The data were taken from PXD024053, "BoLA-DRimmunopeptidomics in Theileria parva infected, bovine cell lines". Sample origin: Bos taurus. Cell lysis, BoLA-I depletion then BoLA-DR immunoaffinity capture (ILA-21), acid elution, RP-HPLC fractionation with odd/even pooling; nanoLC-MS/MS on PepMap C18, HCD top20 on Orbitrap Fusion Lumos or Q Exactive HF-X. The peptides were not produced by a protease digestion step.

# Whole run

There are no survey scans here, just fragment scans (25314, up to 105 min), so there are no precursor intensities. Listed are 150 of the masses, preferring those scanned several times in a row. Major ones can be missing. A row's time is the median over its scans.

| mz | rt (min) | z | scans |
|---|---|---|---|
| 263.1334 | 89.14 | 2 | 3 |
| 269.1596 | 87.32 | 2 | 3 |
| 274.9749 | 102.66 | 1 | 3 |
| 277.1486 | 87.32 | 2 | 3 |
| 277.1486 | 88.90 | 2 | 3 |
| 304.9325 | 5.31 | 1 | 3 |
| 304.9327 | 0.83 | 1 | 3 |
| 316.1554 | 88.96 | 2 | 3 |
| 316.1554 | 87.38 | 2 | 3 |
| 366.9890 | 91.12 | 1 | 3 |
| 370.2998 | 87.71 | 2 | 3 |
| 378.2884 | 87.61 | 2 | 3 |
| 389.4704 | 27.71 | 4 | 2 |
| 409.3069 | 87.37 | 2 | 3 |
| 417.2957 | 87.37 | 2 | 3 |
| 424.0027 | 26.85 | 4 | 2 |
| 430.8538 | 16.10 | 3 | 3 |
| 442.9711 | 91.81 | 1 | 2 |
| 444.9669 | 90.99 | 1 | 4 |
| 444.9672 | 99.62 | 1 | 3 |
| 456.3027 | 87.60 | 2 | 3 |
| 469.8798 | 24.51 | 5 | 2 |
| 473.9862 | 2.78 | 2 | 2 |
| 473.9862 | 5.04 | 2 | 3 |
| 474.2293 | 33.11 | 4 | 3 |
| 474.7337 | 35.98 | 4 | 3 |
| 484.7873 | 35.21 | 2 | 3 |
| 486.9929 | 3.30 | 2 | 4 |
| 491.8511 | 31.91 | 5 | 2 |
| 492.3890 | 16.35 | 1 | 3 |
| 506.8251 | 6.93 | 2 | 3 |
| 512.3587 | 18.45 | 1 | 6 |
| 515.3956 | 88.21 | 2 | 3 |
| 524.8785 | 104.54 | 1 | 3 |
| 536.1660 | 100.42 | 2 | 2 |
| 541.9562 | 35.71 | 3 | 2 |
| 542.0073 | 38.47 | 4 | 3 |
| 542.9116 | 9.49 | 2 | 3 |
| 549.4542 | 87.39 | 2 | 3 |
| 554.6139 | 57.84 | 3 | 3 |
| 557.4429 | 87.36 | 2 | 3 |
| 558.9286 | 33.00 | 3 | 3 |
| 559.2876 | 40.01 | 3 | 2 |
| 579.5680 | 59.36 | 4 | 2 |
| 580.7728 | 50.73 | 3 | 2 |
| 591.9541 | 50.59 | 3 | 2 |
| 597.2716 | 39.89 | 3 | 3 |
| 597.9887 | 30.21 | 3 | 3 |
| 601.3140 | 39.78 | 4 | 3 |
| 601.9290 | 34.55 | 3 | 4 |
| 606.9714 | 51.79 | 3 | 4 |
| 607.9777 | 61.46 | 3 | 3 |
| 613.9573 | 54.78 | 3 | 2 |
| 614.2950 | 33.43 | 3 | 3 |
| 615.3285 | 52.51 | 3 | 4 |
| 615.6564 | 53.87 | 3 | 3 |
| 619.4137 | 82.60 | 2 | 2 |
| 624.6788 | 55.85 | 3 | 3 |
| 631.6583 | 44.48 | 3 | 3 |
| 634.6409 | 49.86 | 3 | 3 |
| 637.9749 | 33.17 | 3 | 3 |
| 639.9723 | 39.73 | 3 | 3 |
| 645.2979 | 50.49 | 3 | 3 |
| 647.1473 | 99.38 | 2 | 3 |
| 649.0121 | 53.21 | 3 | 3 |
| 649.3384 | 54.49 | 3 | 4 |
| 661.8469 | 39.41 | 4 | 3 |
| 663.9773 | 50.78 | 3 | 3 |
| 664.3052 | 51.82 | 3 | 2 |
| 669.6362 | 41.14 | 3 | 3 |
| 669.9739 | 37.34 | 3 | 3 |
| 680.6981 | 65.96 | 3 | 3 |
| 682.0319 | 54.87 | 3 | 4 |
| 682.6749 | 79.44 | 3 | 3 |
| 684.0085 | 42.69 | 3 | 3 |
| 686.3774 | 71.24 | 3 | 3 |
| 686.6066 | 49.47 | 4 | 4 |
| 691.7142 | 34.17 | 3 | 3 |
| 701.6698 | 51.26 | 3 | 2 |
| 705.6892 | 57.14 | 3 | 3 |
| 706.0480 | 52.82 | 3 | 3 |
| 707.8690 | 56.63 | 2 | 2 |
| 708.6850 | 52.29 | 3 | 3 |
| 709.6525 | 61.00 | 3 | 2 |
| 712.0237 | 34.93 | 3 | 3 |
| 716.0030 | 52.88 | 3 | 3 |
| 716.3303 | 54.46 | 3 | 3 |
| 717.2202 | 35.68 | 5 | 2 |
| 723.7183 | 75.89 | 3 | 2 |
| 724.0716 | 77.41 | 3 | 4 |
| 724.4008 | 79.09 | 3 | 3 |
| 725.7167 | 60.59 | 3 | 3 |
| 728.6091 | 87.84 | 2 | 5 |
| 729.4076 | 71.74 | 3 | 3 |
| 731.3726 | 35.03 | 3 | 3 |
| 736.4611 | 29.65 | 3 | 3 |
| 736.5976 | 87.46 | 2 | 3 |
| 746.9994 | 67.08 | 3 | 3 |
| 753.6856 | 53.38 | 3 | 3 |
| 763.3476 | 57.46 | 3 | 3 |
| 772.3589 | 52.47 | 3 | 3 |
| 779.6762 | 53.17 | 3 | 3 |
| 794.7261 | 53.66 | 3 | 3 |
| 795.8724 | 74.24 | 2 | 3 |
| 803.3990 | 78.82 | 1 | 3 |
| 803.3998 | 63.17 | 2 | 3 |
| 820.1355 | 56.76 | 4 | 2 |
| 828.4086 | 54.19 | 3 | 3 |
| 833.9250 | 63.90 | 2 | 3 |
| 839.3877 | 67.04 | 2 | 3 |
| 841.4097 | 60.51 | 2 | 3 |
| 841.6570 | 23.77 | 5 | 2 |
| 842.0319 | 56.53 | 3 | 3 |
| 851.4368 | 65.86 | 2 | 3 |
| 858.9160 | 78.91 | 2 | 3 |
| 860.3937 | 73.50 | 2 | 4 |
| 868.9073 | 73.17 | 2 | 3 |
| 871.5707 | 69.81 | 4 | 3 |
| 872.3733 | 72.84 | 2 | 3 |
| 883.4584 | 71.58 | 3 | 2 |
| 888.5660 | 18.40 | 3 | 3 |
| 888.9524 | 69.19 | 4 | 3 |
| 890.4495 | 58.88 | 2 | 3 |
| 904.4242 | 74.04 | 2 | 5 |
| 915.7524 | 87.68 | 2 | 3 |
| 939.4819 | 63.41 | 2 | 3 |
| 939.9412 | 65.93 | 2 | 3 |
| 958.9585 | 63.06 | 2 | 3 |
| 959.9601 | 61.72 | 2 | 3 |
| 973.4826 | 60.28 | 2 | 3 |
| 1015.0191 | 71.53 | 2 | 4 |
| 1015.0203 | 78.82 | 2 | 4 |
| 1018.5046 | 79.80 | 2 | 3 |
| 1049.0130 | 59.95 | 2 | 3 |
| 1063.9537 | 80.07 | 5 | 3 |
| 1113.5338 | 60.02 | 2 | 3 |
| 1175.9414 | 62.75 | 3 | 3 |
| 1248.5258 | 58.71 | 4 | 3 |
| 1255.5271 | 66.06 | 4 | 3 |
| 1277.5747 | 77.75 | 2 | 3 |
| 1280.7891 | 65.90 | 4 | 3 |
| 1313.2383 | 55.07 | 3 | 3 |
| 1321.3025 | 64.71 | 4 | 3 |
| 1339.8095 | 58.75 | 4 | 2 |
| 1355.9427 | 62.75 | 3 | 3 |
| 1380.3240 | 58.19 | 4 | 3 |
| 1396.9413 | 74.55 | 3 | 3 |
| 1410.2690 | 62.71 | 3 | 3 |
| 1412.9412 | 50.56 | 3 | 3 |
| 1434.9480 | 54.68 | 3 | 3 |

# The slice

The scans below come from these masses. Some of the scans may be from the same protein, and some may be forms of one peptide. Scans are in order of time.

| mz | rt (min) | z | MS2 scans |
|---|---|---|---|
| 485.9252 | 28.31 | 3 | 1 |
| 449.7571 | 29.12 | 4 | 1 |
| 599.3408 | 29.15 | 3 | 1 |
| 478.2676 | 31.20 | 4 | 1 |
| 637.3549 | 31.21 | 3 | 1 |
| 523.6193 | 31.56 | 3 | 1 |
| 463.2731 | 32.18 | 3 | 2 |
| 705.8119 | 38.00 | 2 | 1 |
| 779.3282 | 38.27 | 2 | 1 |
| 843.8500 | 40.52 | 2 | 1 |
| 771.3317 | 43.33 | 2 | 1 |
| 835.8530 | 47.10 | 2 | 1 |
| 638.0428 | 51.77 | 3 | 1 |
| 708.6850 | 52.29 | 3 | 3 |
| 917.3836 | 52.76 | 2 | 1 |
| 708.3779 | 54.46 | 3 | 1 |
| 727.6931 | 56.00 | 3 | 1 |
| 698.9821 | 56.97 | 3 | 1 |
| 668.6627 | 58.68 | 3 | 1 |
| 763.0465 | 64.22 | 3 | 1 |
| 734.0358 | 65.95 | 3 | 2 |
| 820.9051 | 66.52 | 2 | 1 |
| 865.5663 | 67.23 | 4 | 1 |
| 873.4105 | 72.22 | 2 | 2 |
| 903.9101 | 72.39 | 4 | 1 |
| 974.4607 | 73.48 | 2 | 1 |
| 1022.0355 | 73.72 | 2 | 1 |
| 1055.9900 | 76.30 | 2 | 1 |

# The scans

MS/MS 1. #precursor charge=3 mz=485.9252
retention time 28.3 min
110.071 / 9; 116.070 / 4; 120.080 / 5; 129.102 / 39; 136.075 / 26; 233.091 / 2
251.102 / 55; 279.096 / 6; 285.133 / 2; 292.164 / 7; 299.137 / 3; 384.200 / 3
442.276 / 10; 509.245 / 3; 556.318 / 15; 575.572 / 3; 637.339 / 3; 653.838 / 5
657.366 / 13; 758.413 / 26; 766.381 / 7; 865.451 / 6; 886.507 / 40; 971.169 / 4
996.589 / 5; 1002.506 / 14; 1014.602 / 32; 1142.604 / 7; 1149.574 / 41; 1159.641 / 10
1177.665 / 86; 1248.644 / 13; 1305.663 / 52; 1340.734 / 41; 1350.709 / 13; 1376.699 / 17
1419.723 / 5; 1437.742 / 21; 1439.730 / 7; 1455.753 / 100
Peptide candidates:
#1 DYYKKTTNGRLP - near certain
Protein: Fibroblast growth factor receptor (FGFR3, A0AAA9TAT1)
Peak assignments: {"y1+": 116.070, "imm. Y": 136.075, "a2+": 251.102, "b2+": 279.096, "YK internal": 292.164, "y4+": 442.276, "y5+": 556.318, "y6+": 657.366, "y7+": 758.413, "y8+": 886.507, "y9-H2O+": 996.589, "y9+": 1014.602, "y10+": 1177.665, "y11+": 1340.734, "parent+": 1455.753}

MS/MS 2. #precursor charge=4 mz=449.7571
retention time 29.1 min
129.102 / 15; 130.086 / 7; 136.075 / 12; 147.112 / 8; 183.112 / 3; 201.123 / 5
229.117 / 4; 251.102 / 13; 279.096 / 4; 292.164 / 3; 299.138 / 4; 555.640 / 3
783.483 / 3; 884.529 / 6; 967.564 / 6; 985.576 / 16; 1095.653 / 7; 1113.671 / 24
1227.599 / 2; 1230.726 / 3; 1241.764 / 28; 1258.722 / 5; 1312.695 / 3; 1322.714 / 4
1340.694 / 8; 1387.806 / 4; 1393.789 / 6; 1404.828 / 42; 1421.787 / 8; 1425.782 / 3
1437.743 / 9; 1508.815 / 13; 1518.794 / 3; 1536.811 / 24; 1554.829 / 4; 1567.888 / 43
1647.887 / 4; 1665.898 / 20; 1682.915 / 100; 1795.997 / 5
Peptide candidates:
#1 LDYYKKTTNGRLPVK - likely
#2 IDYYKKTTNGRLPVK - long shot
Protein: Fibroblast growth factor receptor (FGFR3, A0AAA9TAT1)
Peak assignments under the best match: {"y1-H2O+": 129.102, "y1-NH3+": 130.086, "imm. Y": 136.075, "y1+": 147.112, "a2+": 201.123, "b2+": 229.117, "DY-CO internal": 251.102, "DY internal": 279.096, "YK internal": 292.164, "y7+": 783.483, "y8+": 884.529, "y9-H2O+": 967.564, "y9+": 985.576, "y10-H2O+": 1095.653, "y10+": 1113.671, "y11+": 1241.764, "a11+": 1312.695, "b11+": 1340.694, "y12-NH3+": 1387.806, "y12+": 1404.828, "y13+": 1567.888, "y14-NH3+": 1665.898, "y14+": 1682.915, "parent+": 1795.997}

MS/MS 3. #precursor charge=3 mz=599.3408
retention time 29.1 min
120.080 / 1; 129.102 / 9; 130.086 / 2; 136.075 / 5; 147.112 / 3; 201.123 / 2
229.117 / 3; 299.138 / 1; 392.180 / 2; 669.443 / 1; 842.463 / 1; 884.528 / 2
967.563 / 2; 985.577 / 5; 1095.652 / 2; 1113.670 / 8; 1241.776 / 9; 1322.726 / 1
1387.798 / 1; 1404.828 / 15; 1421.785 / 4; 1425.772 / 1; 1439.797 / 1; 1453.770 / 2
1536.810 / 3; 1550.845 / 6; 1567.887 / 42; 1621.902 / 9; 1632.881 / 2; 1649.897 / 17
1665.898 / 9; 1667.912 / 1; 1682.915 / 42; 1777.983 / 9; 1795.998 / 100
Peptide candidates:
#1 LDYYKKTTNGRLPVK - likely
#2 IDYYKKTTNGRLPVK - long shot
Protein: Fibroblast growth factor receptor (FGFR3, A0AAA9TAT1)
Peak assignments under the best match: {"y1-H2O+": 129.102, "y1-NH3+": 130.086, "imm. Y": 136.075, "y1+": 147.112, "a2+": 201.123, "b2+": 229.117, "b3+": 392.180, "y6+": 669.443, "y8+": 884.528, "y9-H2O+": 967.563, "y9+": 985.577, "y10-H2O+": 1095.652, "y10+": 1113.670, "y11+": 1241.776, "y12-NH3+": 1387.798, "y12+": 1404.828, "a12+": 1425.772, "b12+": 1453.770, "y13+": 1567.887, "a14+": 1621.902, "b14-NH3+": 1632.881, "b14+": 1649.897, "y14-NH3+": 1665.898, "y14+": 1682.915, "parent+": 1795.998}

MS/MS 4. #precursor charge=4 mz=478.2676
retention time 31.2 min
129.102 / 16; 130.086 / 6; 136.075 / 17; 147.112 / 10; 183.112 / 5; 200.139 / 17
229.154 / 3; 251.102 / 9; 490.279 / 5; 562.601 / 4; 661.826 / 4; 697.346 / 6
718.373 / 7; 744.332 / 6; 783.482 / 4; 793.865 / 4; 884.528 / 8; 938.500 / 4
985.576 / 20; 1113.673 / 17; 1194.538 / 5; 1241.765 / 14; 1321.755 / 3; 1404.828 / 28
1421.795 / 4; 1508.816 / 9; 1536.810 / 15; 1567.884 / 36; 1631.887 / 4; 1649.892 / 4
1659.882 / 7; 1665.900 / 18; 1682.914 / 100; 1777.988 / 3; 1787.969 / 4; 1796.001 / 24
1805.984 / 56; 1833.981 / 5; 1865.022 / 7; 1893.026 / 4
Peptide candidates:
#1 NLDYYKKTTNGRLPVK - likely
#2 NIDYYKKTTNGRLPVK - long shot
Protein: Fibroblast growth factor receptor (FGFR3, A0AAA9TAT1)
Peak assignments under the best match: {"y1-H2O+": 129.102, "y1-NH3+": 130.086, "imm. Y": 136.075, "y1+": 147.112, "a2+": 200.139, "y2-NH3+": 229.154, "y7+": 783.482, "y8+": 884.528, "y9+": 985.576, "y10+": 1113.673, "y11+": 1241.765, "y12+": 1404.828, "y13+": 1567.884, "y14-NH3+": 1665.900, "y14+": 1682.914, "y15-H2O+": 1777.988, "y15+": 1796.001}

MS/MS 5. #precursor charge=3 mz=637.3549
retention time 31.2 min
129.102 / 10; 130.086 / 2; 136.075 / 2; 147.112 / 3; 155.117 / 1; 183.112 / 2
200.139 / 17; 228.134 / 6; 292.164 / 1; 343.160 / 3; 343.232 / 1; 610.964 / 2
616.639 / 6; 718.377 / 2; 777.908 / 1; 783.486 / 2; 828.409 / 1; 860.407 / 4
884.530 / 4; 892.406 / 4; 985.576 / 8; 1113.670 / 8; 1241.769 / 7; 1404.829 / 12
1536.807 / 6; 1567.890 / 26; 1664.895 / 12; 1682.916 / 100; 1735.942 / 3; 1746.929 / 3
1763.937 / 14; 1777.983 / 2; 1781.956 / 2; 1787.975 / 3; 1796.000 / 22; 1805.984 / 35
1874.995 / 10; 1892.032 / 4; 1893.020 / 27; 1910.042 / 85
Peptide candidates:
#1 NLDYYKKTTNGRLPVK - likely
#2 NIDYYKKTTNGRLPVK - long shot
Protein: Fibroblast growth factor receptor (FGFR3, A0AAA9TAT1)
Peak assignments under the best match: {"y1-H2O+": 129.102, "y1-NH3+": 130.086, "imm. Y": 136.075, "y1+": 147.112, "a2+": 200.139, "b2+": 228.134, "YK internal": 292.164, "b3+": 343.160, "y3+": 343.232, "y7+": 783.486, "y8+": 884.530, "y9+": 985.576, "y10+": 1113.670, "y11+": 1241.769, "y12+": 1404.829, "y13+": 1567.890, "y14+": 1682.916, "a15+": 1735.942, "b15+": 1763.937, "y15-H2O+": 1777.983, "y15+": 1796.000, "parent+": 1910.042}

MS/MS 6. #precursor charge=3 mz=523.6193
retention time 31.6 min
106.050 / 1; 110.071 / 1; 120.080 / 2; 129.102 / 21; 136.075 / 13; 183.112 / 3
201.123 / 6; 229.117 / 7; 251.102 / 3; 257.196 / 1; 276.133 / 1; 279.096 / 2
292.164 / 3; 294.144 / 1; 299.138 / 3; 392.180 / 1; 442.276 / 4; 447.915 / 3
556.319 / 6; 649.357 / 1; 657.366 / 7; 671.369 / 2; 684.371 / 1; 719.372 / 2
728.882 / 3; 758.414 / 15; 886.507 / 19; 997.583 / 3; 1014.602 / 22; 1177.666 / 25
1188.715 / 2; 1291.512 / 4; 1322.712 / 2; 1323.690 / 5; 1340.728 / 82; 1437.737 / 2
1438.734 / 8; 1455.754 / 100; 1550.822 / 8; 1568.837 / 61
Relative to scan 1, this peptide measures about 113.08 Da heavier. Shared peaks include scan 1's y4+, y5+, y6+, y7+, y8+, y9+, y10+ and y11+. Shifted by that mass: that scan's b2+ to 392.180 (b3+ here).
Peptide candidates:
#1 LDYYKKTTNGRLP - likely
#2 IDYYKKTTNGRLP - long shot
Protein: Fibroblast growth factor receptor (FGFR3, A0AAA9TAT1)
Peak assignments under the best match: {"imm. Y": 136.075, "a2+": 201.123, "b2+": 229.117, "DY-CO internal": 251.102, "KK internal": 257.196, "DY internal": 279.096, "YK internal": 292.164, "b3+": 392.180, "y4+": 442.276, "y5+": 556.319, "y6+": 657.366, "y12-H2O++": 719.372, "y7+": 758.414, "y8+": 886.507, "y9-NH3+": 997.583, "y9+": 1014.602, "y10+": 1177.666, "y11-H2O+": 1322.712, "y11+": 1340.728, "y12-H2O+": 1437.737, "y12-NH3+": 1438.734, "y12+": 1455.754, "parent+": 1568.837}

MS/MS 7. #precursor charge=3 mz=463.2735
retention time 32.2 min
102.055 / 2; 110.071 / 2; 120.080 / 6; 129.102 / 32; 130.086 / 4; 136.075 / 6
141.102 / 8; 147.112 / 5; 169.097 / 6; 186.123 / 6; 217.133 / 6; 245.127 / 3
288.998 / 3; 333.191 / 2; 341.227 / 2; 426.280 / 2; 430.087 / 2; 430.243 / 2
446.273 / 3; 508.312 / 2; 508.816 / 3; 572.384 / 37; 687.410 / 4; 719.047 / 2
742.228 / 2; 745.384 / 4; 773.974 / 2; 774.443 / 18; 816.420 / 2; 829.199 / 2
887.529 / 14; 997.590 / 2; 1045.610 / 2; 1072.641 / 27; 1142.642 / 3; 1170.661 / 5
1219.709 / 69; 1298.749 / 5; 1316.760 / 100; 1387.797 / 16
Peptide candidates:
#1 APFGKISDARVVK - near certain
Protein: Nucleolysin TIAR (TIAL1, F2Z4H8)
Peak assignments: {"imm. F": 120.080, "y1-H2O+": 129.102, "y1-NH3+": 130.086, "a2+": 141.102, "y1+": 147.112, "b2+": 169.097, "GK internal": 186.123, "PF-CO internal": 217.133, "PF internal": 245.127, "FGK internal": 333.191, "ARVV internal": 426.280, "PFGK internal": 430.243, "FGKI internal": 446.273, "y9++": 508.312, "y5+": 572.384, "y6+": 687.410, "y7+": 774.443, "b8+": 816.420, "y8+": 887.529, "y10+": 1072.641, "y11+": 1219.709, "y12-H2O+": 1298.749, "y12+": 1316.760, "parent+": 1387.797}

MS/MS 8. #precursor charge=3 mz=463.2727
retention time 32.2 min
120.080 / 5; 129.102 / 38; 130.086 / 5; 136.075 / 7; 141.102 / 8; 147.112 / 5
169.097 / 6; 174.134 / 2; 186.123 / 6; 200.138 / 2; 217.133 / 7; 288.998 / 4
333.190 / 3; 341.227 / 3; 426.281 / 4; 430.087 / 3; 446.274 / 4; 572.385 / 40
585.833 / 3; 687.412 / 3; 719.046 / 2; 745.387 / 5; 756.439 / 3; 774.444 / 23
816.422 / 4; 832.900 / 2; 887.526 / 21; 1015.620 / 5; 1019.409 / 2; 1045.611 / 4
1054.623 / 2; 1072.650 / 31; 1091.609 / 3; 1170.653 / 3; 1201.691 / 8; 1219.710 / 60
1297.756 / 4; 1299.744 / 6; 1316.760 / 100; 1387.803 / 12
Same precursor as scan 7 and at about the same time. Recurring here: that scan's y1+, y5+, y6+, y7+, y8+, y10+, y11+ and y12+.
Peptide candidates:
#1 APFGKISDARVVK - near certain
Protein: Nucleolysin TIAR (TIAL1, F2Z4H8)
Peak assignments: {"imm. F": 120.080, "y1-H2O+": 129.102, "y1-NH3+": 130.086, "a2+": 141.102, "y1+": 147.112, "b2+": 169.097, "GK internal": 186.123, "FGK internal": 333.190, "ARVV internal": 426.281, "FGKI internal": 446.274, "y5+": 572.385, "y6+": 687.412, "y7-H2O+": 756.439, "y7+": 774.444, "b8+": 816.422, "y8+": 887.526, "y9+": 1015.620, "y10-H2O+": 1054.623, "y10+": 1072.650, "y11-H2O+": 1201.691, "y11+": 1219.710, "y12-NH3+": 1299.744, "y12+": 1316.760, "parent+": 1387.803}

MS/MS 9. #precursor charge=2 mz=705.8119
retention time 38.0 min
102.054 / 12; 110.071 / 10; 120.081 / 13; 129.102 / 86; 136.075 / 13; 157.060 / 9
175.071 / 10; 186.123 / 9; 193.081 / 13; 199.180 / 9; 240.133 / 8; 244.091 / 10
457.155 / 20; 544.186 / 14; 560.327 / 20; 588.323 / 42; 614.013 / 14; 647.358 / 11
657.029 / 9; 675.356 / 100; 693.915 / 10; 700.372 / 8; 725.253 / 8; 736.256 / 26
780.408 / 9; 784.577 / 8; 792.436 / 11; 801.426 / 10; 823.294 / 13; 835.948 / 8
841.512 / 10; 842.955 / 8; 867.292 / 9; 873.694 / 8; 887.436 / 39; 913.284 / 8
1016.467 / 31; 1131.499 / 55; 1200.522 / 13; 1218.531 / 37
Peptide candidates:
#1 GRFNISPDEDSSS - near certain
Protein: Sodium-coupled neutral amino acid symporter 2 (SLC38A2, A2VE31)
Peak assignments: {"imm. E": 102.054, "imm. F": 120.081, "y2-H2O+": 175.071, "y2+": 193.081, "PDED internal": 457.155, "PDEDS internal": 544.186, "a5+": 560.327, "b5+": 588.323, "a6+": 647.358, "b6+": 675.356, "y7+": 736.256, "y8+": 823.294, "b8+": 887.436, "b9+": 1016.467, "b10+": 1131.499, "b11-H2O+": 1200.522, "b11+": 1218.531}

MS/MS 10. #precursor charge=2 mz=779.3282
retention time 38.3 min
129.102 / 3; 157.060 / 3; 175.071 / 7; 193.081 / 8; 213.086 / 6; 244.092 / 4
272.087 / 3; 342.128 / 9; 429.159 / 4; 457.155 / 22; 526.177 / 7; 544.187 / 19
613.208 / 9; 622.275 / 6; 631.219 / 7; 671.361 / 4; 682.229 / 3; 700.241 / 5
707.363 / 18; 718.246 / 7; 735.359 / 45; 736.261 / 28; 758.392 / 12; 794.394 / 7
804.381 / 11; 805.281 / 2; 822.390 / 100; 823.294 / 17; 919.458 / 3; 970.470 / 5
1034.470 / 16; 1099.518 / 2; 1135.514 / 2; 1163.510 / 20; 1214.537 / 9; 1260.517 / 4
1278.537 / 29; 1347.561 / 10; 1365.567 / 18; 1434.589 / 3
Against scan 9, the neutral mass is about 147.03 Da heavier. The peaks in common include scan 9's y2+, y7+ and y8+. Moved by the same mass: scan 9's b5+ to 735.359 (b6+ here), b6+ to 822.390 (b7+ here), b8+ to 1034.470 (b9+ here), b9+ to 1163.510 (b10+ here), b10+ to 1278.537 (b11+ here).
Peptide candidates:
#1 M(ox)GRFNISPDEDSSS - near certain
Protein: Sodium-coupled neutral amino acid symporter 2 (SLC38A2, A2VE31)
Peak assignments: {"y2-H2O+": 175.071, "y2+": 193.081, "PD internal": 213.086, "PDE internal": 342.128, "SPDE internal": 429.159, "PDED internal": 457.155, "PDEDS internal": 544.187, "b5+": 622.275, "PDEDSS internal": 631.219, "b6-CH4SO+": 671.361, "a6+": 707.363, "y7-H2O+": 718.246, "b6+": 735.359, "y7+": 736.261, "b7-CH4SO+": 758.392, "a7+": 794.394, "b7-H2O+": 804.381, "y8-H2O+": 805.281, "b7+": 822.390, "y8+": 823.294, "b9-CH4SO+": 970.470, "b9+": 1034.470, "b10-CH4SO+": 1099.518, "a10+": 1135.514, "b10+": 1163.510, "b11-CH4SO+": 1214.537, "b11-H2O+": 1260.517, "b11+": 1278.537, "b12-H2O+": 1347.561, "b12+": 1365.567, "b13-H2O+": 1434.589}

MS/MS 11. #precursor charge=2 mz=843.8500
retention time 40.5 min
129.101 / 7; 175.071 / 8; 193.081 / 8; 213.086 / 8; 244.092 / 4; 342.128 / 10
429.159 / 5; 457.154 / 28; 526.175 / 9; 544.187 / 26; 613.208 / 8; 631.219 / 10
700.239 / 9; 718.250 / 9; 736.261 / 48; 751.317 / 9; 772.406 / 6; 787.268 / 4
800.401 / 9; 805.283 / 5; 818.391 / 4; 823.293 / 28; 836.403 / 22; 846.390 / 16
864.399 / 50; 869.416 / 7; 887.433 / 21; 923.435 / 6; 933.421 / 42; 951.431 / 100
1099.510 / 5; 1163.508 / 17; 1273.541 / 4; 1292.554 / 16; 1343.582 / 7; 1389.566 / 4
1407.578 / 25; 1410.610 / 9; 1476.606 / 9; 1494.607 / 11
Relative to scan 10, this peptide measures about 129.04 Da heavier. The peaks in common include that scan's y2+, y7+ and y8+. Shifted by that mass: that scan's b5+ to 751.317 (b6+ here), b6+ to 864.399 (b7+ here), b7+ to 951.431 (b8+ here), b9+ to 1163.508 (b10+ here), b10+ to 1292.554 (b11+ here).
Peptide candidates:
#1 EM(ox)GRFNISPDEDSSS - near certain
Protein: Sodium-coupled neutral amino acid symporter 2 (SLC38A2, A2VE31)
Peak assignments: {"y2-H2O+": 175.071, "y2+": 193.081, "b2-CH4SO+": 213.086, "PDE internal": 342.128, "SPDE internal": 429.159, "PDED internal": 457.154, "PDEDS internal": 544.187, "PDEDSS internal": 631.219, "y7-H2O+": 718.250, "y7+": 736.261, "b6+": 751.317, "b7-CH4SO+": 800.401, "y8-H2O+": 805.283, "y8+": 823.293, "a7+": 836.403, "b7-H2O+": 846.390, "b7+": 864.399, "b8-CH4SO+": 887.433, "a8+": 923.435, "b8-H2O+": 933.421, "b8+": 951.431, "b10-CH4SO+": 1099.510, "b10+": 1163.508, "b11+": 1292.554, "b12-CH4SO+": 1343.582, "b12-H2O+": 1389.566, "b12+": 1407.578, "y13+": 1410.610, "b13-H2O+": 1476.606, "b13+": 1494.607}

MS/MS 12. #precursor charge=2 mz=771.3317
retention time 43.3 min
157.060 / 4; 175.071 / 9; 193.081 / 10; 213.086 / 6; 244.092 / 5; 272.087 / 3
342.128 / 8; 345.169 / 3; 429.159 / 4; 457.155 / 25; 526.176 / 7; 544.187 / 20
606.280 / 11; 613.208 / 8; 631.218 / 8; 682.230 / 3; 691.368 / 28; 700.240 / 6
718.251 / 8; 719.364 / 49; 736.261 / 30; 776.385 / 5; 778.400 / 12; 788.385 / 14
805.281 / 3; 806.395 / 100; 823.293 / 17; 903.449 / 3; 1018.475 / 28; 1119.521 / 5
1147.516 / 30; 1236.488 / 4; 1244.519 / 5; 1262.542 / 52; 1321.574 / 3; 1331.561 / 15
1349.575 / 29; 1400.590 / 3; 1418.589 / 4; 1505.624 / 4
Against scan 10, this peptide measures about 15.99 Da lighter. The peaks in common include that scan's y2+, y7+ and y8+. Moved by the same mass: that scan's b5+ to 606.280, b6+ to 719.364, b7+ to 806.395, b9+ to 1018.475, b10+ to 1147.516.
Peptide candidates:
#1 MGRFNISPDEDSSS - near certain
Protein: Sodium-coupled neutral amino acid symporter 2 (SLC38A2, A2VE31)
Peak assignments: {"y2-H2O+": 175.071, "y2+": 193.081, "PD internal": 213.086, "PDE internal": 342.128, "b3+": 345.169, "SPDE internal": 429.159, "PDED internal": 457.155, "PDEDS internal": 544.187, "b5+": 606.280, "PDEDSS internal": 631.218, "a6+": 691.368, "y7-H2O+": 718.251, "b6+": 719.364, "y7+": 736.261, "a7+": 778.400, "b7-H2O+": 788.385, "y8-H2O+": 805.281, "b7+": 806.395, "y8+": 823.293, "b8+": 903.449, "b9+": 1018.475, "a10+": 1119.521, "b10+": 1147.516, "b11+": 1262.542, "a12+": 1321.574, "b12-H2O+": 1331.561, "b12+": 1349.575, "b13-H2O+": 1418.589}

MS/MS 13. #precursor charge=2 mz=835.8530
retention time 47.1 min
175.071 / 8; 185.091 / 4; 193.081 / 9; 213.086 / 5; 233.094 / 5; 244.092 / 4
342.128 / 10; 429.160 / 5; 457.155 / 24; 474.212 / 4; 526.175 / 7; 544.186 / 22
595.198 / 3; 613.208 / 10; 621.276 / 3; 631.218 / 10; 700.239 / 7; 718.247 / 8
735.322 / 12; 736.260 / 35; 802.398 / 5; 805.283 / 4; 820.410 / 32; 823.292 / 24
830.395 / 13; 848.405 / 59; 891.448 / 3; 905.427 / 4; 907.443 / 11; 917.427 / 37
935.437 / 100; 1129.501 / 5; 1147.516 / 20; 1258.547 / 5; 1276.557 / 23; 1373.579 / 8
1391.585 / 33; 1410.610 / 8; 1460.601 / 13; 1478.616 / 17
Relative to scan 11, the neutral mass is about 15.99 Da lighter. Shared peaks include scan 11's y2+, y7+, y8+ and y13+. Shifted by that mass: scan 11's b6+ to 735.322, b7+ to 848.405, b8+ to 935.437, b10+ to 1147.516, b11+ to 1276.557.
Peptide candidates:
#1 EMGRFNISPDEDSSS - near certain
Protein: Sodium-coupled neutral amino acid symporter 2 (SLC38A2, A2VE31)
Peak assignments: {"y2-H2O+": 175.071, "SP internal": 185.091, "y2+": 193.081, "PD internal": 213.086, "a2+": 233.094, "PDE internal": 342.128, "SPDE internal": 429.160, "PDED internal": 457.155, "b4+": 474.212, "PDEDS internal": 544.186, "b5+": 621.276, "PDEDSS internal": 631.218, "y7-H2O+": 718.247, "b6+": 735.322, "y7+": 736.260, "y8-H2O+": 805.283, "a7+": 820.410, "y8+": 823.292, "b7-H2O+": 830.395, "b7+": 848.405, "a8+": 907.443, "b8-H2O+": 917.427, "b8+": 935.437, "b10-H2O+": 1129.501, "b10+": 1147.516, "b11-H2O+": 1258.547, "b11+": 1276.557, "b12-H2O+": 1373.579, "b12+": 1391.585, "y13+": 1410.610, "b13-H2O+": 1460.601, "b13+": 1478.616}

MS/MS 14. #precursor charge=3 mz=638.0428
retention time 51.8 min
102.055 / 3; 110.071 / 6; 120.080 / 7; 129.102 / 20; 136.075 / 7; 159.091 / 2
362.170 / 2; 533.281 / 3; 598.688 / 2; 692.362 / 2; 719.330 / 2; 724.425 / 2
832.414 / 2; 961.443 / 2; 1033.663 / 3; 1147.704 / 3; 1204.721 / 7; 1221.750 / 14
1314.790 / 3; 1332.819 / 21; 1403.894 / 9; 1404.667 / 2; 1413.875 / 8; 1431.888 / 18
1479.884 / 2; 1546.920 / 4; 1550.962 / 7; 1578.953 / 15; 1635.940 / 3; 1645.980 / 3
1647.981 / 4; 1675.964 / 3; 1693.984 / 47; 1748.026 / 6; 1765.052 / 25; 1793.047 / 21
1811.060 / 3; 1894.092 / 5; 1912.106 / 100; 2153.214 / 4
Peptide candidates:
#1 RNPRILLAVNGKVFDVT - near certain
Protein: Membrane-associated progesterone receptor component 1 (PGRMC2, F6QJJ8)
Peak assignments: {"y1-H2O+": 102.055, "imm. F": 120.080, "VFD internal": 362.170, "b9+": 1033.663, "b10+": 1147.704, "b11+": 1204.721, "b12+": 1332.819, "a13+": 1403.894, "b13-H2O+": 1413.875, "b13+": 1431.888, "a14+": 1550.962, "b14+": 1578.953, "b15-H2O+": 1675.964, "b15+": 1693.984, "a16+": 1765.052, "b16+": 1793.047, "parent+": 1912.106}

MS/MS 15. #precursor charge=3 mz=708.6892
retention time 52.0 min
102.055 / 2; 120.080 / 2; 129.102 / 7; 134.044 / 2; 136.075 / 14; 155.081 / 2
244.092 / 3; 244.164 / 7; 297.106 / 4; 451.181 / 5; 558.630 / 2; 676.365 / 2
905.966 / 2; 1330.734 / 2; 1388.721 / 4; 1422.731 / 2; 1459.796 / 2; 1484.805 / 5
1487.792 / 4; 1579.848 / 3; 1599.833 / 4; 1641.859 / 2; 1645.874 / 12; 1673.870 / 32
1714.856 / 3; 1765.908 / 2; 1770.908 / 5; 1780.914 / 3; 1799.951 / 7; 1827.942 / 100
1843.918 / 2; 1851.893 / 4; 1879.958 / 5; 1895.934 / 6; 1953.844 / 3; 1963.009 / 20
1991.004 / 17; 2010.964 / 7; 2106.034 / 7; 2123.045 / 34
Peptide candidates:
#1 LDDFRKSQELRVWPGYD - near certain
Protein: Tyrosine-protein kinase receptor (DDR1, A0AAF6DMB3)
Peak assignments: {"imm. E": 102.055, "imm. F": 120.080, "y1+": 134.044, "imm. Y": 136.075, "PG internal": 155.081, "y2+": 297.106, "y4+": 451.181, "b15-NH3++": 905.966, "b11+": 1388.721, "a12+": 1459.796, "b12+": 1487.792, "a13+": 1645.874, "b13+": 1673.870, "b14+": 1770.908, "y14+": 1780.914, "a15+": 1799.951, "b15+": 1827.942, "y15+": 1895.934, "a16+": 1963.009, "b16+": 1991.004, "y16+": 2010.964}

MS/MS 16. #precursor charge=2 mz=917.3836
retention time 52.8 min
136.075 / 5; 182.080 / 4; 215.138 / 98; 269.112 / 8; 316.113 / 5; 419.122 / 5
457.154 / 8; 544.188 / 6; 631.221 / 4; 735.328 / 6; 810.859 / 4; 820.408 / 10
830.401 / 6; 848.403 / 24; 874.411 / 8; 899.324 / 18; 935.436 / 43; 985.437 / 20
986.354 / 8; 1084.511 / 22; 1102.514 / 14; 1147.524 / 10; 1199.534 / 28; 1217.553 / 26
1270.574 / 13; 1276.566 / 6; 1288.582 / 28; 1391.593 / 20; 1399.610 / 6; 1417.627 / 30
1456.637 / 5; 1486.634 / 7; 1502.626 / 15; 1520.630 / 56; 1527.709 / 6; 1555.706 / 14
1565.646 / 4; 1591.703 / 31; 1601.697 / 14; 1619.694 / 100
Relative to scan 13, the neutral mass is about 163.06 Da heavier. Shared peaks include that scan's b6+, b7+, b8+, b10+, b11+ and b12+. Moved by the same mass: that scan's y7+ to 899.324 (y8+ here), y8+ to 986.354 (y9+ here).
Peptide candidates:
#1 EMGRFNISPDEDSSSY - near certain
Protein: Sodium-coupled neutral amino acid symporter 2 (SLC38A2, A2VE31)
Peak assignments: {"imm. Y": 136.075, "y1+": 182.080, "y2+": 269.112, "PDED internal": 457.154, "PDEDS internal": 544.188, "PDEDSS internal": 631.221, "b6+": 735.328, "a7+": 820.408, "b7-H2O+": 830.401, "b7+": 848.403, "y8+": 899.324, "b8+": 935.436, "y9+": 986.354, "b10+": 1147.524, "b11+": 1276.566, "b12+": 1391.593, "b14+": 1565.646}

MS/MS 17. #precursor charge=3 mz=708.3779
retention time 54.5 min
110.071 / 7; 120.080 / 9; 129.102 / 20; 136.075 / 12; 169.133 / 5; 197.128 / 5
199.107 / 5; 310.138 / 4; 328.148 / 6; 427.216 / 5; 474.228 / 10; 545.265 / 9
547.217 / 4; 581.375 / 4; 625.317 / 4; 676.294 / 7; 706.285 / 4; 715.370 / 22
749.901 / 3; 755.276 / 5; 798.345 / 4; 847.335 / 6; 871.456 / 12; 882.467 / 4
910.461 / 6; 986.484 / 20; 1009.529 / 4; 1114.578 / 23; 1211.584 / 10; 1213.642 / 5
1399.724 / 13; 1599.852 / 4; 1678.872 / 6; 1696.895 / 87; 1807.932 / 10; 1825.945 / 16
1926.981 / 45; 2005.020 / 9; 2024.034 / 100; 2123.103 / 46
Peptide candidates:
#1 VPTEPTVWVKDGVGLAPSDR - near certain
Protein: Fibroblast growth factor receptor (FGFR3, A0AAA9TAT1)
Peak assignments: {"a2+": 169.133, "b2+": 197.128, "PT internal": 199.107, "PTE-H2O internal": 310.138, "PTE internal": 328.148, "b4+": 427.216, "y4+": 474.228, "y5+": 545.265, "b6+": 625.317, "y7+": 715.370, "y14++": 749.901, "y9+": 871.456, "a8+": 882.467, "b8+": 910.461, "y10+": 986.484, "b9+": 1009.529, "y11+": 1114.578, "y12+": 1213.642, "y13+": 1399.724, "y15+": 1599.852, "y16-H2O+": 1678.872, "y16+": 1696.895, "y17-H2O+": 1807.932, "y17+": 1825.945, "y18+": 1926.981, "y19+": 2024.034, "parent+": 2123.103}

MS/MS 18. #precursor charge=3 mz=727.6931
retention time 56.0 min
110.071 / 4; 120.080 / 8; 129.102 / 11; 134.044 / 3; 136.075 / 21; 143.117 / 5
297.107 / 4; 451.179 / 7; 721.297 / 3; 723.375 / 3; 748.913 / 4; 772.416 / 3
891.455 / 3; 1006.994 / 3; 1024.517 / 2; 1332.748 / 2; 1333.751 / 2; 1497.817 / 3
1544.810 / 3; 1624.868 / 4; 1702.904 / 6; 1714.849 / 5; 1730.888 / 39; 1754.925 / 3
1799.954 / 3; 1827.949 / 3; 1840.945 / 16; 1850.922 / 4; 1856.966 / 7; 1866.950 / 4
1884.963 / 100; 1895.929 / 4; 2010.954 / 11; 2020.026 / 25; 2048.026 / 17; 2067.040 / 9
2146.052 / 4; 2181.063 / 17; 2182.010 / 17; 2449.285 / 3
Relative to scan 15, this peptide measures about 57.01 Da heavier. The peaks in common include scan 15's y1+, y2+, y4+, y15+ and y16+. Shifted by that mass: scan 15's b12+ to 1544.810 (b13+ here), b13+ to 1730.888 (b14+ here), b14+ to 1827.949 (b15+ here), b15+ to 1884.963 (b16+ here), b16+ to 2048.026 (b17+ here).
Peptide candidates:
#1 GLDDFRKSQELRVWPGYD - very likely
Protein: Tyrosine-protein kinase receptor (DDR1, A0AAF6DMB3)
Peak assignments: {"imm. F": 120.080, "y1+": 134.044, "imm. Y": 136.075, "a2+": 143.117, "y2+": 297.107, "y4+": 451.179, "b12++": 723.375, "b17++": 1024.517, "b13+": 1544.810, "a14+": 1702.904, "b14+": 1730.888, "a15+": 1799.954, "b15+": 1827.949, "a16+": 1856.966, "b16-H2O+": 1866.950, "b16+": 1884.963, "y15+": 1895.929, "y16+": 2010.954, "a17+": 2020.026, "b17+": 2048.026, "parent+": 2181.063}
Likely interfering peptide: NPESEQYYIIEVNARLSR (3+), giving y11+ 1333.751, y13+ 1624.868, y15+ 1840.945, y17+ 2067.040

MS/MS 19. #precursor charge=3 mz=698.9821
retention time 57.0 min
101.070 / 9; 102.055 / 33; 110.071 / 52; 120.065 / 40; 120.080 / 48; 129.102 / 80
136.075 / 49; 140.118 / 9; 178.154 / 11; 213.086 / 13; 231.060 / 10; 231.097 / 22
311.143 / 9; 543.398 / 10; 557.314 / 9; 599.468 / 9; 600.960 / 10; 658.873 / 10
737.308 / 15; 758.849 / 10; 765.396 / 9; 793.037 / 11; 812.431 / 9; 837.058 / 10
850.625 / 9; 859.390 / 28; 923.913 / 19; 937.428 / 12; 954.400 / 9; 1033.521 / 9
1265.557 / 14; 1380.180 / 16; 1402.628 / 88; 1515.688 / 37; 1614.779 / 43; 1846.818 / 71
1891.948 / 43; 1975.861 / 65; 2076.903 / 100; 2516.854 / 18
Peptide candidates:
#1 DDSQKYLSDNVHLVCEET - near certain
Protein: Hsp90 co-chaperone Cdc37 (CDC37, Q5EAC6)
Peak assignments: {"imm. Q": 101.070, "y1-H2O+": 102.055, "imm. H": 110.071, "y1+": 120.065, "imm. Y": 136.075, "b2+": 231.060, "y2-H2O+": 231.097, "b6+": 737.308, "b15++": 859.390, "b16++": 923.913, "b8+": 937.428, "b11+": 1265.557, "b12+": 1402.628, "b13+": 1515.688, "b14+": 1614.779, "b16+": 1846.818, "b17+": 1975.861}

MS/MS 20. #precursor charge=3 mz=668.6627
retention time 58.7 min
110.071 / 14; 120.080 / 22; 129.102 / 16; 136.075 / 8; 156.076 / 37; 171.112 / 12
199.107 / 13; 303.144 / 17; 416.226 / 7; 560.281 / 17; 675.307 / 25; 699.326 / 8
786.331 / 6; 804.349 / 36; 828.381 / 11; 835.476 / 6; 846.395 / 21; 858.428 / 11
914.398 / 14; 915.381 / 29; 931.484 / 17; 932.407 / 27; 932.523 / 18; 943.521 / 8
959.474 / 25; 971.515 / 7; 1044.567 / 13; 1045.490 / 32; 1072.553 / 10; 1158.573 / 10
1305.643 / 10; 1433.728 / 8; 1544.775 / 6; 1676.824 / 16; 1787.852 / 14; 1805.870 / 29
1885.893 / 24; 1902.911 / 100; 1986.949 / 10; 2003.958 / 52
Peptide candidates:
#1 TPEDQKFILQEDGSLFH - near certain
Protein: Polypeptide N-acetylgalactosaminyltransferase (GALNT12, A0A3Q1N2Q7)
Peak assignments: {"imm. H": 110.071, "imm. F": 120.080, "y1+": 156.076, "a2+": 171.112, "b2+": 199.107, "y2+": 303.144, "y3+": 416.226, "y5+": 560.281, "y6+": 675.307, "b6+": 699.326, "y7+": 804.349, "b7-H2O+": 828.381, "b7+": 846.395, "y8-H2O+": 914.398, "y8-NH3+": 915.381, "a8+": 931.484, "y8+": 932.407, "b8+": 959.474, "a9+": 1044.567, "y9+": 1045.490, "b9+": 1072.553, "y10+": 1158.573, "y11+": 1305.643, "y12+": 1433.728, "y13-NH3+": 1544.775, "y14+": 1676.824, "y15-H2O+": 1787.852, "y15+": 1805.870, "y16-NH3+": 1885.893, "y16+": 1902.911, "parent+": 2003.958}

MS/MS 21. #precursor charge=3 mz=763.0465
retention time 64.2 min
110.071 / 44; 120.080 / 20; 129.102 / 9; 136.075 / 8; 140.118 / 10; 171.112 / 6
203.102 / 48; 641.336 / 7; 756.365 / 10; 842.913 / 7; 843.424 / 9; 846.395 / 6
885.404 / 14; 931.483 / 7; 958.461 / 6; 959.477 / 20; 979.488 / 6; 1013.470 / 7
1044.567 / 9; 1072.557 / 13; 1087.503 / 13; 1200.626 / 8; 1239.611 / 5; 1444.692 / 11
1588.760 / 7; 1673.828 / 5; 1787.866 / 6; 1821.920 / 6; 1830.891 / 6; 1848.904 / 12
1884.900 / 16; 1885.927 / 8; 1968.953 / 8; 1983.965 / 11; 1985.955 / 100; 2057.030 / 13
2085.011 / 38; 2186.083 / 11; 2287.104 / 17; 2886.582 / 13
Compared with scan 20, the neutral mass is about 283.15 Da heavier. Recurring here: that scan's b7+, b8+ and b9+. Shifted by that mass: scan 20's y5+ to 843.424 (y8+ here), y6+ to 958.461 (y9+ here), y7+ to 1087.503 (y10+ here), y16+ to 2186.083 (y19+ here).
Peptide candidates:
#1 TPEDQKFILQEDGSLFHVPS - near certain
Protein: Polypeptide N-acetylgalactosaminyltransferase (GALNT12, A0A3Q1N2Q7)
Peak assignments: {"imm. H": 110.071, "imm. F": 120.080, "a2+": 171.112, "y2+": 203.102, "b15-NH3++": 842.913, "y8+": 843.424, "b7+": 846.395, "a8+": 931.483, "y9+": 958.461, "b8+": 959.477, "a9+": 1044.567, "b9+": 1072.557, "y10+": 1087.503, "b10+": 1200.626, "b12+": 1444.692, "b14+": 1588.760, "b16-H2O+": 1830.891, "b16+": 1848.904, "b17-NH3+": 1968.953, "b17+": 1985.955, "a18+": 2057.030, "b18+": 2085.011, "y19+": 2186.083, "parent+": 2287.104}

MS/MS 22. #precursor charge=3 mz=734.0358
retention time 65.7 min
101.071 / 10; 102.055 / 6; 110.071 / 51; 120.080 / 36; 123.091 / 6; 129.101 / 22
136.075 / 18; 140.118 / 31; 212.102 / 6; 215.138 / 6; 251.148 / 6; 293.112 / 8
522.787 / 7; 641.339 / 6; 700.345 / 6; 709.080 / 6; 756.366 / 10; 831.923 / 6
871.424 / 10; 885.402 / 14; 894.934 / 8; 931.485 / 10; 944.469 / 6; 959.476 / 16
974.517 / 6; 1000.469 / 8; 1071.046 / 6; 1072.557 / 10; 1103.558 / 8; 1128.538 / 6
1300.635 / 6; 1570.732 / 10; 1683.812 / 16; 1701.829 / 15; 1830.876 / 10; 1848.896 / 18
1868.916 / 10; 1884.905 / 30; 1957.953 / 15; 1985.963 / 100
Compared with scan 21, this peptide measures about 87.03 Da lighter. Recurring here: that scan's b8+, b9+, b16+ and b17+. Shifted by that mass: scan 21's y9+ to 871.424 (y8+ here), y10+ to 1000.469 (y9+ here).
Peptide candidates:
#1 TPEDQKFILQEDGSLFHVP - very likely
Protein: Polypeptide N-acetylgalactosaminyltransferase (GALNT12, A0A3Q1N2Q7)
Peak assignments: {"imm. Q": 101.071, "imm. E": 102.055, "imm. H": 110.071, "imm. F": 120.080, "y2+": 215.138, "y18+++": 700.345, "y8+": 871.424, "a8+": 931.485, "b8+": 959.476, "y9+": 1000.469, "b9+": 1072.557, "y10+": 1128.538, "b14-H2O+": 1570.732, "b15-H2O+": 1683.812, "b15+": 1701.829, "b16-H2O+": 1830.876, "b16+": 1848.896, "a17+": 1957.953, "b17+": 1985.963}

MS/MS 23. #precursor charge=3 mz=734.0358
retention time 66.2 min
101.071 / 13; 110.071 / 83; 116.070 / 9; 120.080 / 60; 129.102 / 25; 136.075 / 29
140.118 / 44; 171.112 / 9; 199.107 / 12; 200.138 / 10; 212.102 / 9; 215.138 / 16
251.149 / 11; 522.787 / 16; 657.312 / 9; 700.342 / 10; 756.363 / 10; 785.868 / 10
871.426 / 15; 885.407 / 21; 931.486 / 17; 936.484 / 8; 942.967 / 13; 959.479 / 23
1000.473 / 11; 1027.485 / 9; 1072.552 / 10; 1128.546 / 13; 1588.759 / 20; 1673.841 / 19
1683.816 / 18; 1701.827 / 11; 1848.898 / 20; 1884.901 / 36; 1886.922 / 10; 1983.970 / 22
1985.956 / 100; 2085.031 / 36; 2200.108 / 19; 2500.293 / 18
Same precursor as scan 22. Recurring here: that scan's b9+, b15+, b16+, b17+, y2+, y8+, y9+ and y10+.
Peptide candidates:
#1 TPEDQKFILQEDGSLFHVP - near certain
Protein: Polypeptide N-acetylgalactosaminyltransferase (GALNT12, A0A3Q1N2Q7)
Peak assignments: {"imm. Q": 101.071, "imm. H": 110.071, "y1+": 116.070, "imm. F": 120.080, "a2+": 171.112, "b2+": 199.107, "y2+": 215.138, "b14-H2O++": 785.868, "y8+": 871.426, "a8+": 931.486, "b8+": 959.479, "y9+": 1000.473, "b9+": 1072.552, "y10+": 1128.546, "b14+": 1588.759, "a15+": 1673.841, "b15-H2O+": 1683.816, "b15+": 1701.827, "b16+": 1848.898, "y17-H2O+": 1983.970, "b17+": 1985.956, "b18+": 2085.031}

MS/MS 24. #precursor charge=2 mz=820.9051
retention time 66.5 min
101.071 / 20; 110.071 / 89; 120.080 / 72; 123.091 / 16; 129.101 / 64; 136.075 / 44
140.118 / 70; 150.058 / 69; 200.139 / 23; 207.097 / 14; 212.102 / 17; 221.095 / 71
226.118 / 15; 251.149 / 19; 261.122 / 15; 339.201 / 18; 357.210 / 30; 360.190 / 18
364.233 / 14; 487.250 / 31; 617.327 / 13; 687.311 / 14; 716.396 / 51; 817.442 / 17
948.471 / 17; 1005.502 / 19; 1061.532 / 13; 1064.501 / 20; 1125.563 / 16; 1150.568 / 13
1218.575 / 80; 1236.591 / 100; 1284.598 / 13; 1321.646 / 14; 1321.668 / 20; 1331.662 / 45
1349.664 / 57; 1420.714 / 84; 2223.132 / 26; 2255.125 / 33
Peptide candidates:
#1 DKLPYVTMGSGSLAAM - near certain
Protein: Proteasome subunit beta type-7 (PSMB7, Q2TBP0)
Peak assignments: {"imm. Y": 136.075, "y1+": 150.058, "y2+": 221.095, "b2-H2O+": 226.118, "PY internal": 261.122, "b3-H2O+": 339.201, "b3+": 357.210, "PYV internal": 360.190, "b5+": 617.327, "b6+": 716.396, "b7+": 817.442, "b8+": 948.471, "b9+": 1005.502, "b12-H2O+": 1218.575, "b12+": 1236.591, "y13+": 1284.598, "a13+": 1321.668, "b13-H2O+": 1331.662, "b13+": 1349.664, "b14+": 1420.714}

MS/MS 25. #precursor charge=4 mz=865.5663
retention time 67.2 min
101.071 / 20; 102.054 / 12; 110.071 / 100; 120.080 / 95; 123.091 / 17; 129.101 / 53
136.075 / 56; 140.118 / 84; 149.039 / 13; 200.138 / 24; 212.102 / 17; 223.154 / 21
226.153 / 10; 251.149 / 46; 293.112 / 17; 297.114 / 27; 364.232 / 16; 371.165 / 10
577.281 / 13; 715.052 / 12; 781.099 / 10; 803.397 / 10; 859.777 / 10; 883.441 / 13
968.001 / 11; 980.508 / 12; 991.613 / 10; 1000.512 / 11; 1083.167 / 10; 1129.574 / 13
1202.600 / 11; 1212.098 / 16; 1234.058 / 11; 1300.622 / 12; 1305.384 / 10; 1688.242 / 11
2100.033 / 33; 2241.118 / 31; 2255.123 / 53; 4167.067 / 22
Peptide candidates: none found

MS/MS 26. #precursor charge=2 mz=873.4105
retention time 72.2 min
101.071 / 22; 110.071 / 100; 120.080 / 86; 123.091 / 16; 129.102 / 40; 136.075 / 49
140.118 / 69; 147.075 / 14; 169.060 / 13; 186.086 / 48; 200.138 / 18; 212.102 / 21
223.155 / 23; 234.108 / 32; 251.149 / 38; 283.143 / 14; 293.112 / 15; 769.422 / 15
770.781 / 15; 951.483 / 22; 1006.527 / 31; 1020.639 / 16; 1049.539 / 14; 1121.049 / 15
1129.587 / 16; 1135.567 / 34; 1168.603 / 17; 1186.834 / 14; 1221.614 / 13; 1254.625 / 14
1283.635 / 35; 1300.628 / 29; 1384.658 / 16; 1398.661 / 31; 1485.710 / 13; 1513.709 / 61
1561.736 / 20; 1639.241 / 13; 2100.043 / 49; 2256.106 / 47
Peptide candidates:
#1 GQYDFEFLRNLESQ - very likely
Protein: Interleukin-10 receptor subunit beta (IL10RB, A0A3Q1M9F4)
Peak assignments: {"imm. Q": 101.071, "imm. F": 120.080, "imm. Y": 136.075, "y1+": 147.075, "b2-NH3+": 169.060, "b2+": 186.086, "y2+": 234.108, "y8+": 1006.527, "y9+": 1135.567}

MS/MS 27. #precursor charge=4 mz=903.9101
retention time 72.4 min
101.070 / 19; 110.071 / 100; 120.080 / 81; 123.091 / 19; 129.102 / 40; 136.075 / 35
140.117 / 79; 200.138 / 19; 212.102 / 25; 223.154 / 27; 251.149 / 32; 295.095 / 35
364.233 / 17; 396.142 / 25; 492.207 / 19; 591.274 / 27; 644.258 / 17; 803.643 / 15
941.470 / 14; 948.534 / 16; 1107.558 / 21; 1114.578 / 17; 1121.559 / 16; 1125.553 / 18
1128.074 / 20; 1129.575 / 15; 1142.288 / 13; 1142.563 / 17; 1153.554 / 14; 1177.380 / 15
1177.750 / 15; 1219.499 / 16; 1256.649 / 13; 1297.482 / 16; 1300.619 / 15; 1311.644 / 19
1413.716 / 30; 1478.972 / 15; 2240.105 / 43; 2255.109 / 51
Peptide candidates: none found

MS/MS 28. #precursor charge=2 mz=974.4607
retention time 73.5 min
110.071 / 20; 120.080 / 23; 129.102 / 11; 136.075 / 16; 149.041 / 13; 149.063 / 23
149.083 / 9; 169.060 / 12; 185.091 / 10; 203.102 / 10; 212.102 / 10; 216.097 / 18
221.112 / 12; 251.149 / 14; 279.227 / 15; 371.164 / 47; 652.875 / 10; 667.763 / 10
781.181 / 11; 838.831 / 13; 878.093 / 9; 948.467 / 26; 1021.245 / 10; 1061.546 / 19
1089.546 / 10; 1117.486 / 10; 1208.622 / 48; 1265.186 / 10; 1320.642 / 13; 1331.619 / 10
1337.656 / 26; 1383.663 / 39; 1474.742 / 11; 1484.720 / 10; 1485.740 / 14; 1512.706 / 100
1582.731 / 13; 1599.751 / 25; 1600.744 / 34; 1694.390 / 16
Peptide candidates:
#1 GQYDFEFLRNLESQTT - near certain
Protein: Interleukin-10 receptor subunit beta (IL10RB, A0A3Q1M9F4)
Peak assignments: {"imm. F": 120.080, "imm. Y": 136.075, "b2-NH3+": 169.060, "y2-H2O+": 203.102, "SQ internal": 216.097, "y2+": 221.112, "y8+": 948.467, "y9+": 1061.546, "y10+": 1208.622, "y11-NH3+": 1320.642, "y11+": 1337.656, "b11+": 1383.663, "y12+": 1484.720, "b12+": 1512.706, "b13-NH3+": 1582.731, "b13+": 1599.751, "b13+ isotope": 1600.744}

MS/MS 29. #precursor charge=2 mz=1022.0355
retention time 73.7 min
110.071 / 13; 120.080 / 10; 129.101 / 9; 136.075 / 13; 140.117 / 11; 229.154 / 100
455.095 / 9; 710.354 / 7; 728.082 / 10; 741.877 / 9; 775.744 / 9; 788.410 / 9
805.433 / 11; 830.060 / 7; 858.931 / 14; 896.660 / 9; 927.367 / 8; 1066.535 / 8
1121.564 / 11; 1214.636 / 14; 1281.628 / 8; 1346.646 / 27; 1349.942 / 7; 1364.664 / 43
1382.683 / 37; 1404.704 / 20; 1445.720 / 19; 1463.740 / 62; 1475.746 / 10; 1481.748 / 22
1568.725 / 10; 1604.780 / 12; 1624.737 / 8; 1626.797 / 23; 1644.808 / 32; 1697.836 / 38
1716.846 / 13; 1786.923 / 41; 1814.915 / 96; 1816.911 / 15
Peptide candidates:
#1 QPRYFIFNSQTVYAVPI - very likely
Protein: Sodium-coupled neutral amino acid symporter 2 (SLC38A2, A2VE31)
Peak assignments: {"imm. F": 120.080, "imm. Y": 136.075, "y2+": 229.154, "b6-NH3+": 788.410, "b6+": 805.433, "b8+": 1066.535, "b10+": 1281.628, "b11-H2O+": 1364.664, "b11+": 1382.683, "b12-H2O+": 1463.740, "b12+": 1481.748, "b13-H2O+": 1626.797, "b13+": 1644.808, "b14-H2O+": 1697.836, "a15+": 1786.923, "b15+": 1814.915}

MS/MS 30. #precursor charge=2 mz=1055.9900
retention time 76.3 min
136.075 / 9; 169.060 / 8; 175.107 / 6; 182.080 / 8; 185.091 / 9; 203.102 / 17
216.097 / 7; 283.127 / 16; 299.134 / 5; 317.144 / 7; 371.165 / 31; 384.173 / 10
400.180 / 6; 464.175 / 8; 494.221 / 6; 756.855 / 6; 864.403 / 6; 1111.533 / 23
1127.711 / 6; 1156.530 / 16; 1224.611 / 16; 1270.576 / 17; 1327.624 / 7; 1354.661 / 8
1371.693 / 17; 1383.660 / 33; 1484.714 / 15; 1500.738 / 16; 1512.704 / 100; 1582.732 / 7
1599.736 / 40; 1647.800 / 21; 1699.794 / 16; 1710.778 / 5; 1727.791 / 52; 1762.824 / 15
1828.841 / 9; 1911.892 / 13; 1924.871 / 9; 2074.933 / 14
Against scan 28, this peptide measures about 163.06 Da heavier. Shared peaks include scan 28's b11+, b12+ and b13+. Shifted by that mass: scan 28's y2+ to 384.173 (y3+ here), y8+ to 1111.533 (y9+ here), y9+ to 1224.611 (y10+ here), y10+ to 1371.693 (y11+ here), y11+ to 1500.738 (y12+ here).
Peptide candidates:
#1 GQYDFEFLRNLESQTTY - near certain
Protein: Interleukin-10 receptor subunit beta (IL10RB, A0A3Q1M9F4)
Peak assignments: {"imm. Y": 136.075, "b2-NH3+": 169.060, "TT-CO internal": 175.107, "y1+": 182.080, "TT-H2O internal": 185.091, "TT internal": 203.102, "SQ internal": 216.097, "y2+": 283.127, "SQT-H2O internal": 299.134, "SQT internal": 317.144, "y3+": 384.173, "b4+": 464.175, "y4-H2O+": 494.221, "b12++": 756.855, "b14++": 864.403, "y9+": 1111.533, "b9+": 1156.530, "y10+": 1224.611, "b10+": 1270.576, "y11-NH3+": 1354.661, "y11+": 1371.693, "b11+": 1383.660, "a12+": 1484.714, "y12+": 1500.738, "b12+": 1512.704, "b13+": 1599.736, "y13+": 1647.800, "a14+": 1699.794, "b14-NH3+": 1710.778, "b14+": 1727.791, "y14+": 1762.824, "b15+": 1828.841, "b16-H2O+": 1911.892}

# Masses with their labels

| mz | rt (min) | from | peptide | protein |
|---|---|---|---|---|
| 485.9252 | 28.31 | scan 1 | DYYKKTTNGRLP | FGFR3 |
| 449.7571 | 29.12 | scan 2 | LDYYKKTTNGRLPVK (I or L uncertain) | FGFR3 |
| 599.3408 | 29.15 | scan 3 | LDYYKKTTNGRLPVK (I or L uncertain) | FGFR3 |
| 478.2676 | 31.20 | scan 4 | NLDYYKKTTNGRLPVK (I or L uncertain) | FGFR3 |
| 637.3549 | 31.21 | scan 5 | NLDYYKKTTNGRLPVK (I or L uncertain) | FGFR3 |
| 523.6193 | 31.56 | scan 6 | LDYYKKTTNGRLP (I or L uncertain) | FGFR3 |
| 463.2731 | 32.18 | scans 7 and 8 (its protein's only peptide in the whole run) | APFGKISDARVVK | TIAL1 (rests on one peptide) |
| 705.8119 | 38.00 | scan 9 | GRFNISPDEDSSS | SLC38A2 |
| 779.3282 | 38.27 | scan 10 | M(ox)GRFNISPDEDSSS | SLC38A2 |
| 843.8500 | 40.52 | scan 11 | EM(ox)GRFNISPDEDSSS | SLC38A2 |
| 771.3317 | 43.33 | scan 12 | MGRFNISPDEDSSS | SLC38A2 |
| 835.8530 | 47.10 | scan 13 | EMGRFNISPDEDSSS | SLC38A2 |
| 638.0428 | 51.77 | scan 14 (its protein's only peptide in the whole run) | RNPRILLAVNGKVFDVT | PGRMC2 (rests on one peptide) |
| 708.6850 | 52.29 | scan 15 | LDDFRKSQELRVWPGYD | DDR1 |
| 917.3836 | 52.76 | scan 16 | EMGRFNISPDEDSSSY | SLC38A2 |
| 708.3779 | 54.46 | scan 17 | VPTEPTVWVKDGVGLAPSDR | FGFR3 |
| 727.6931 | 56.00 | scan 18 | GLDDFRKSQELRVWPGYD | DDR1 |
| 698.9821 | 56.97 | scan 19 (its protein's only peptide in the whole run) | DDSQKYLSDNVHLVCEET | CDC37 (rests on one peptide) |
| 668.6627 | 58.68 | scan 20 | TPEDQKFILQEDGSLFH | GALNT12 |
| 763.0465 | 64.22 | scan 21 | TPEDQKFILQEDGSLFHVPS | GALNT12 |
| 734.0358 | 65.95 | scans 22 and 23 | TPEDQKFILQEDGSLFHVP | GALNT12 |
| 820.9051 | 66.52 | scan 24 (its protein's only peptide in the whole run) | DKLPYVTMGSGSLAAM | PSMB7 (rests on one peptide) |
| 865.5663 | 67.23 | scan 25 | unassigned | - |
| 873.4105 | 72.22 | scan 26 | GQYDFEFLRNLESQ | IL10RB |
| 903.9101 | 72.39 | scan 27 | unassigned | - |
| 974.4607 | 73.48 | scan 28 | GQYDFEFLRNLESQTT | IL10RB |
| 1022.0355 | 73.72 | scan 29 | QPRYFIFNSQTVYAVPI | SLC38A2 |
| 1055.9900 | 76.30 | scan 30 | GQYDFEFLRNLESQTTY | IL10RB |

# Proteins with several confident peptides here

- Scans 1, 2, 3, 4, 5, 6 and 17: 5 peptides of Fibroblast growth factor receptor (FGFR3, A0AAA9TAT1). These scans cover residues 124-143 and 700-715 of its 862 residues.
- Scans 9, 10, 11, 12, 13, 16 and 29: 5 peptides of Sodium-coupled neutral amino acid symporter 2 (SLC38A2, A2VE31). These scans cover residues 5-20 and 282-298 of its 506 residues.
- Scans 15 and 18: 2 peptides of Tyrosine-protein kinase receptor (DDR1, A0AAF6DMB3). These scans cover residues 240-257 of its 883 residues.
- Scans 20, 21, 22 and 23: 3 peptides of Polypeptide N-acetylgalactosaminyltransferase (GALNT12, A0A3Q1N2Q7). These scans cover residues 596-615 of its 652 residues.
- Scans 26, 28 and 30: 3 peptides of Interleukin-10 receptor subunit beta (IL10RB, A0A3Q1M9F4). These scans cover residues 282-298 of its 428 residues.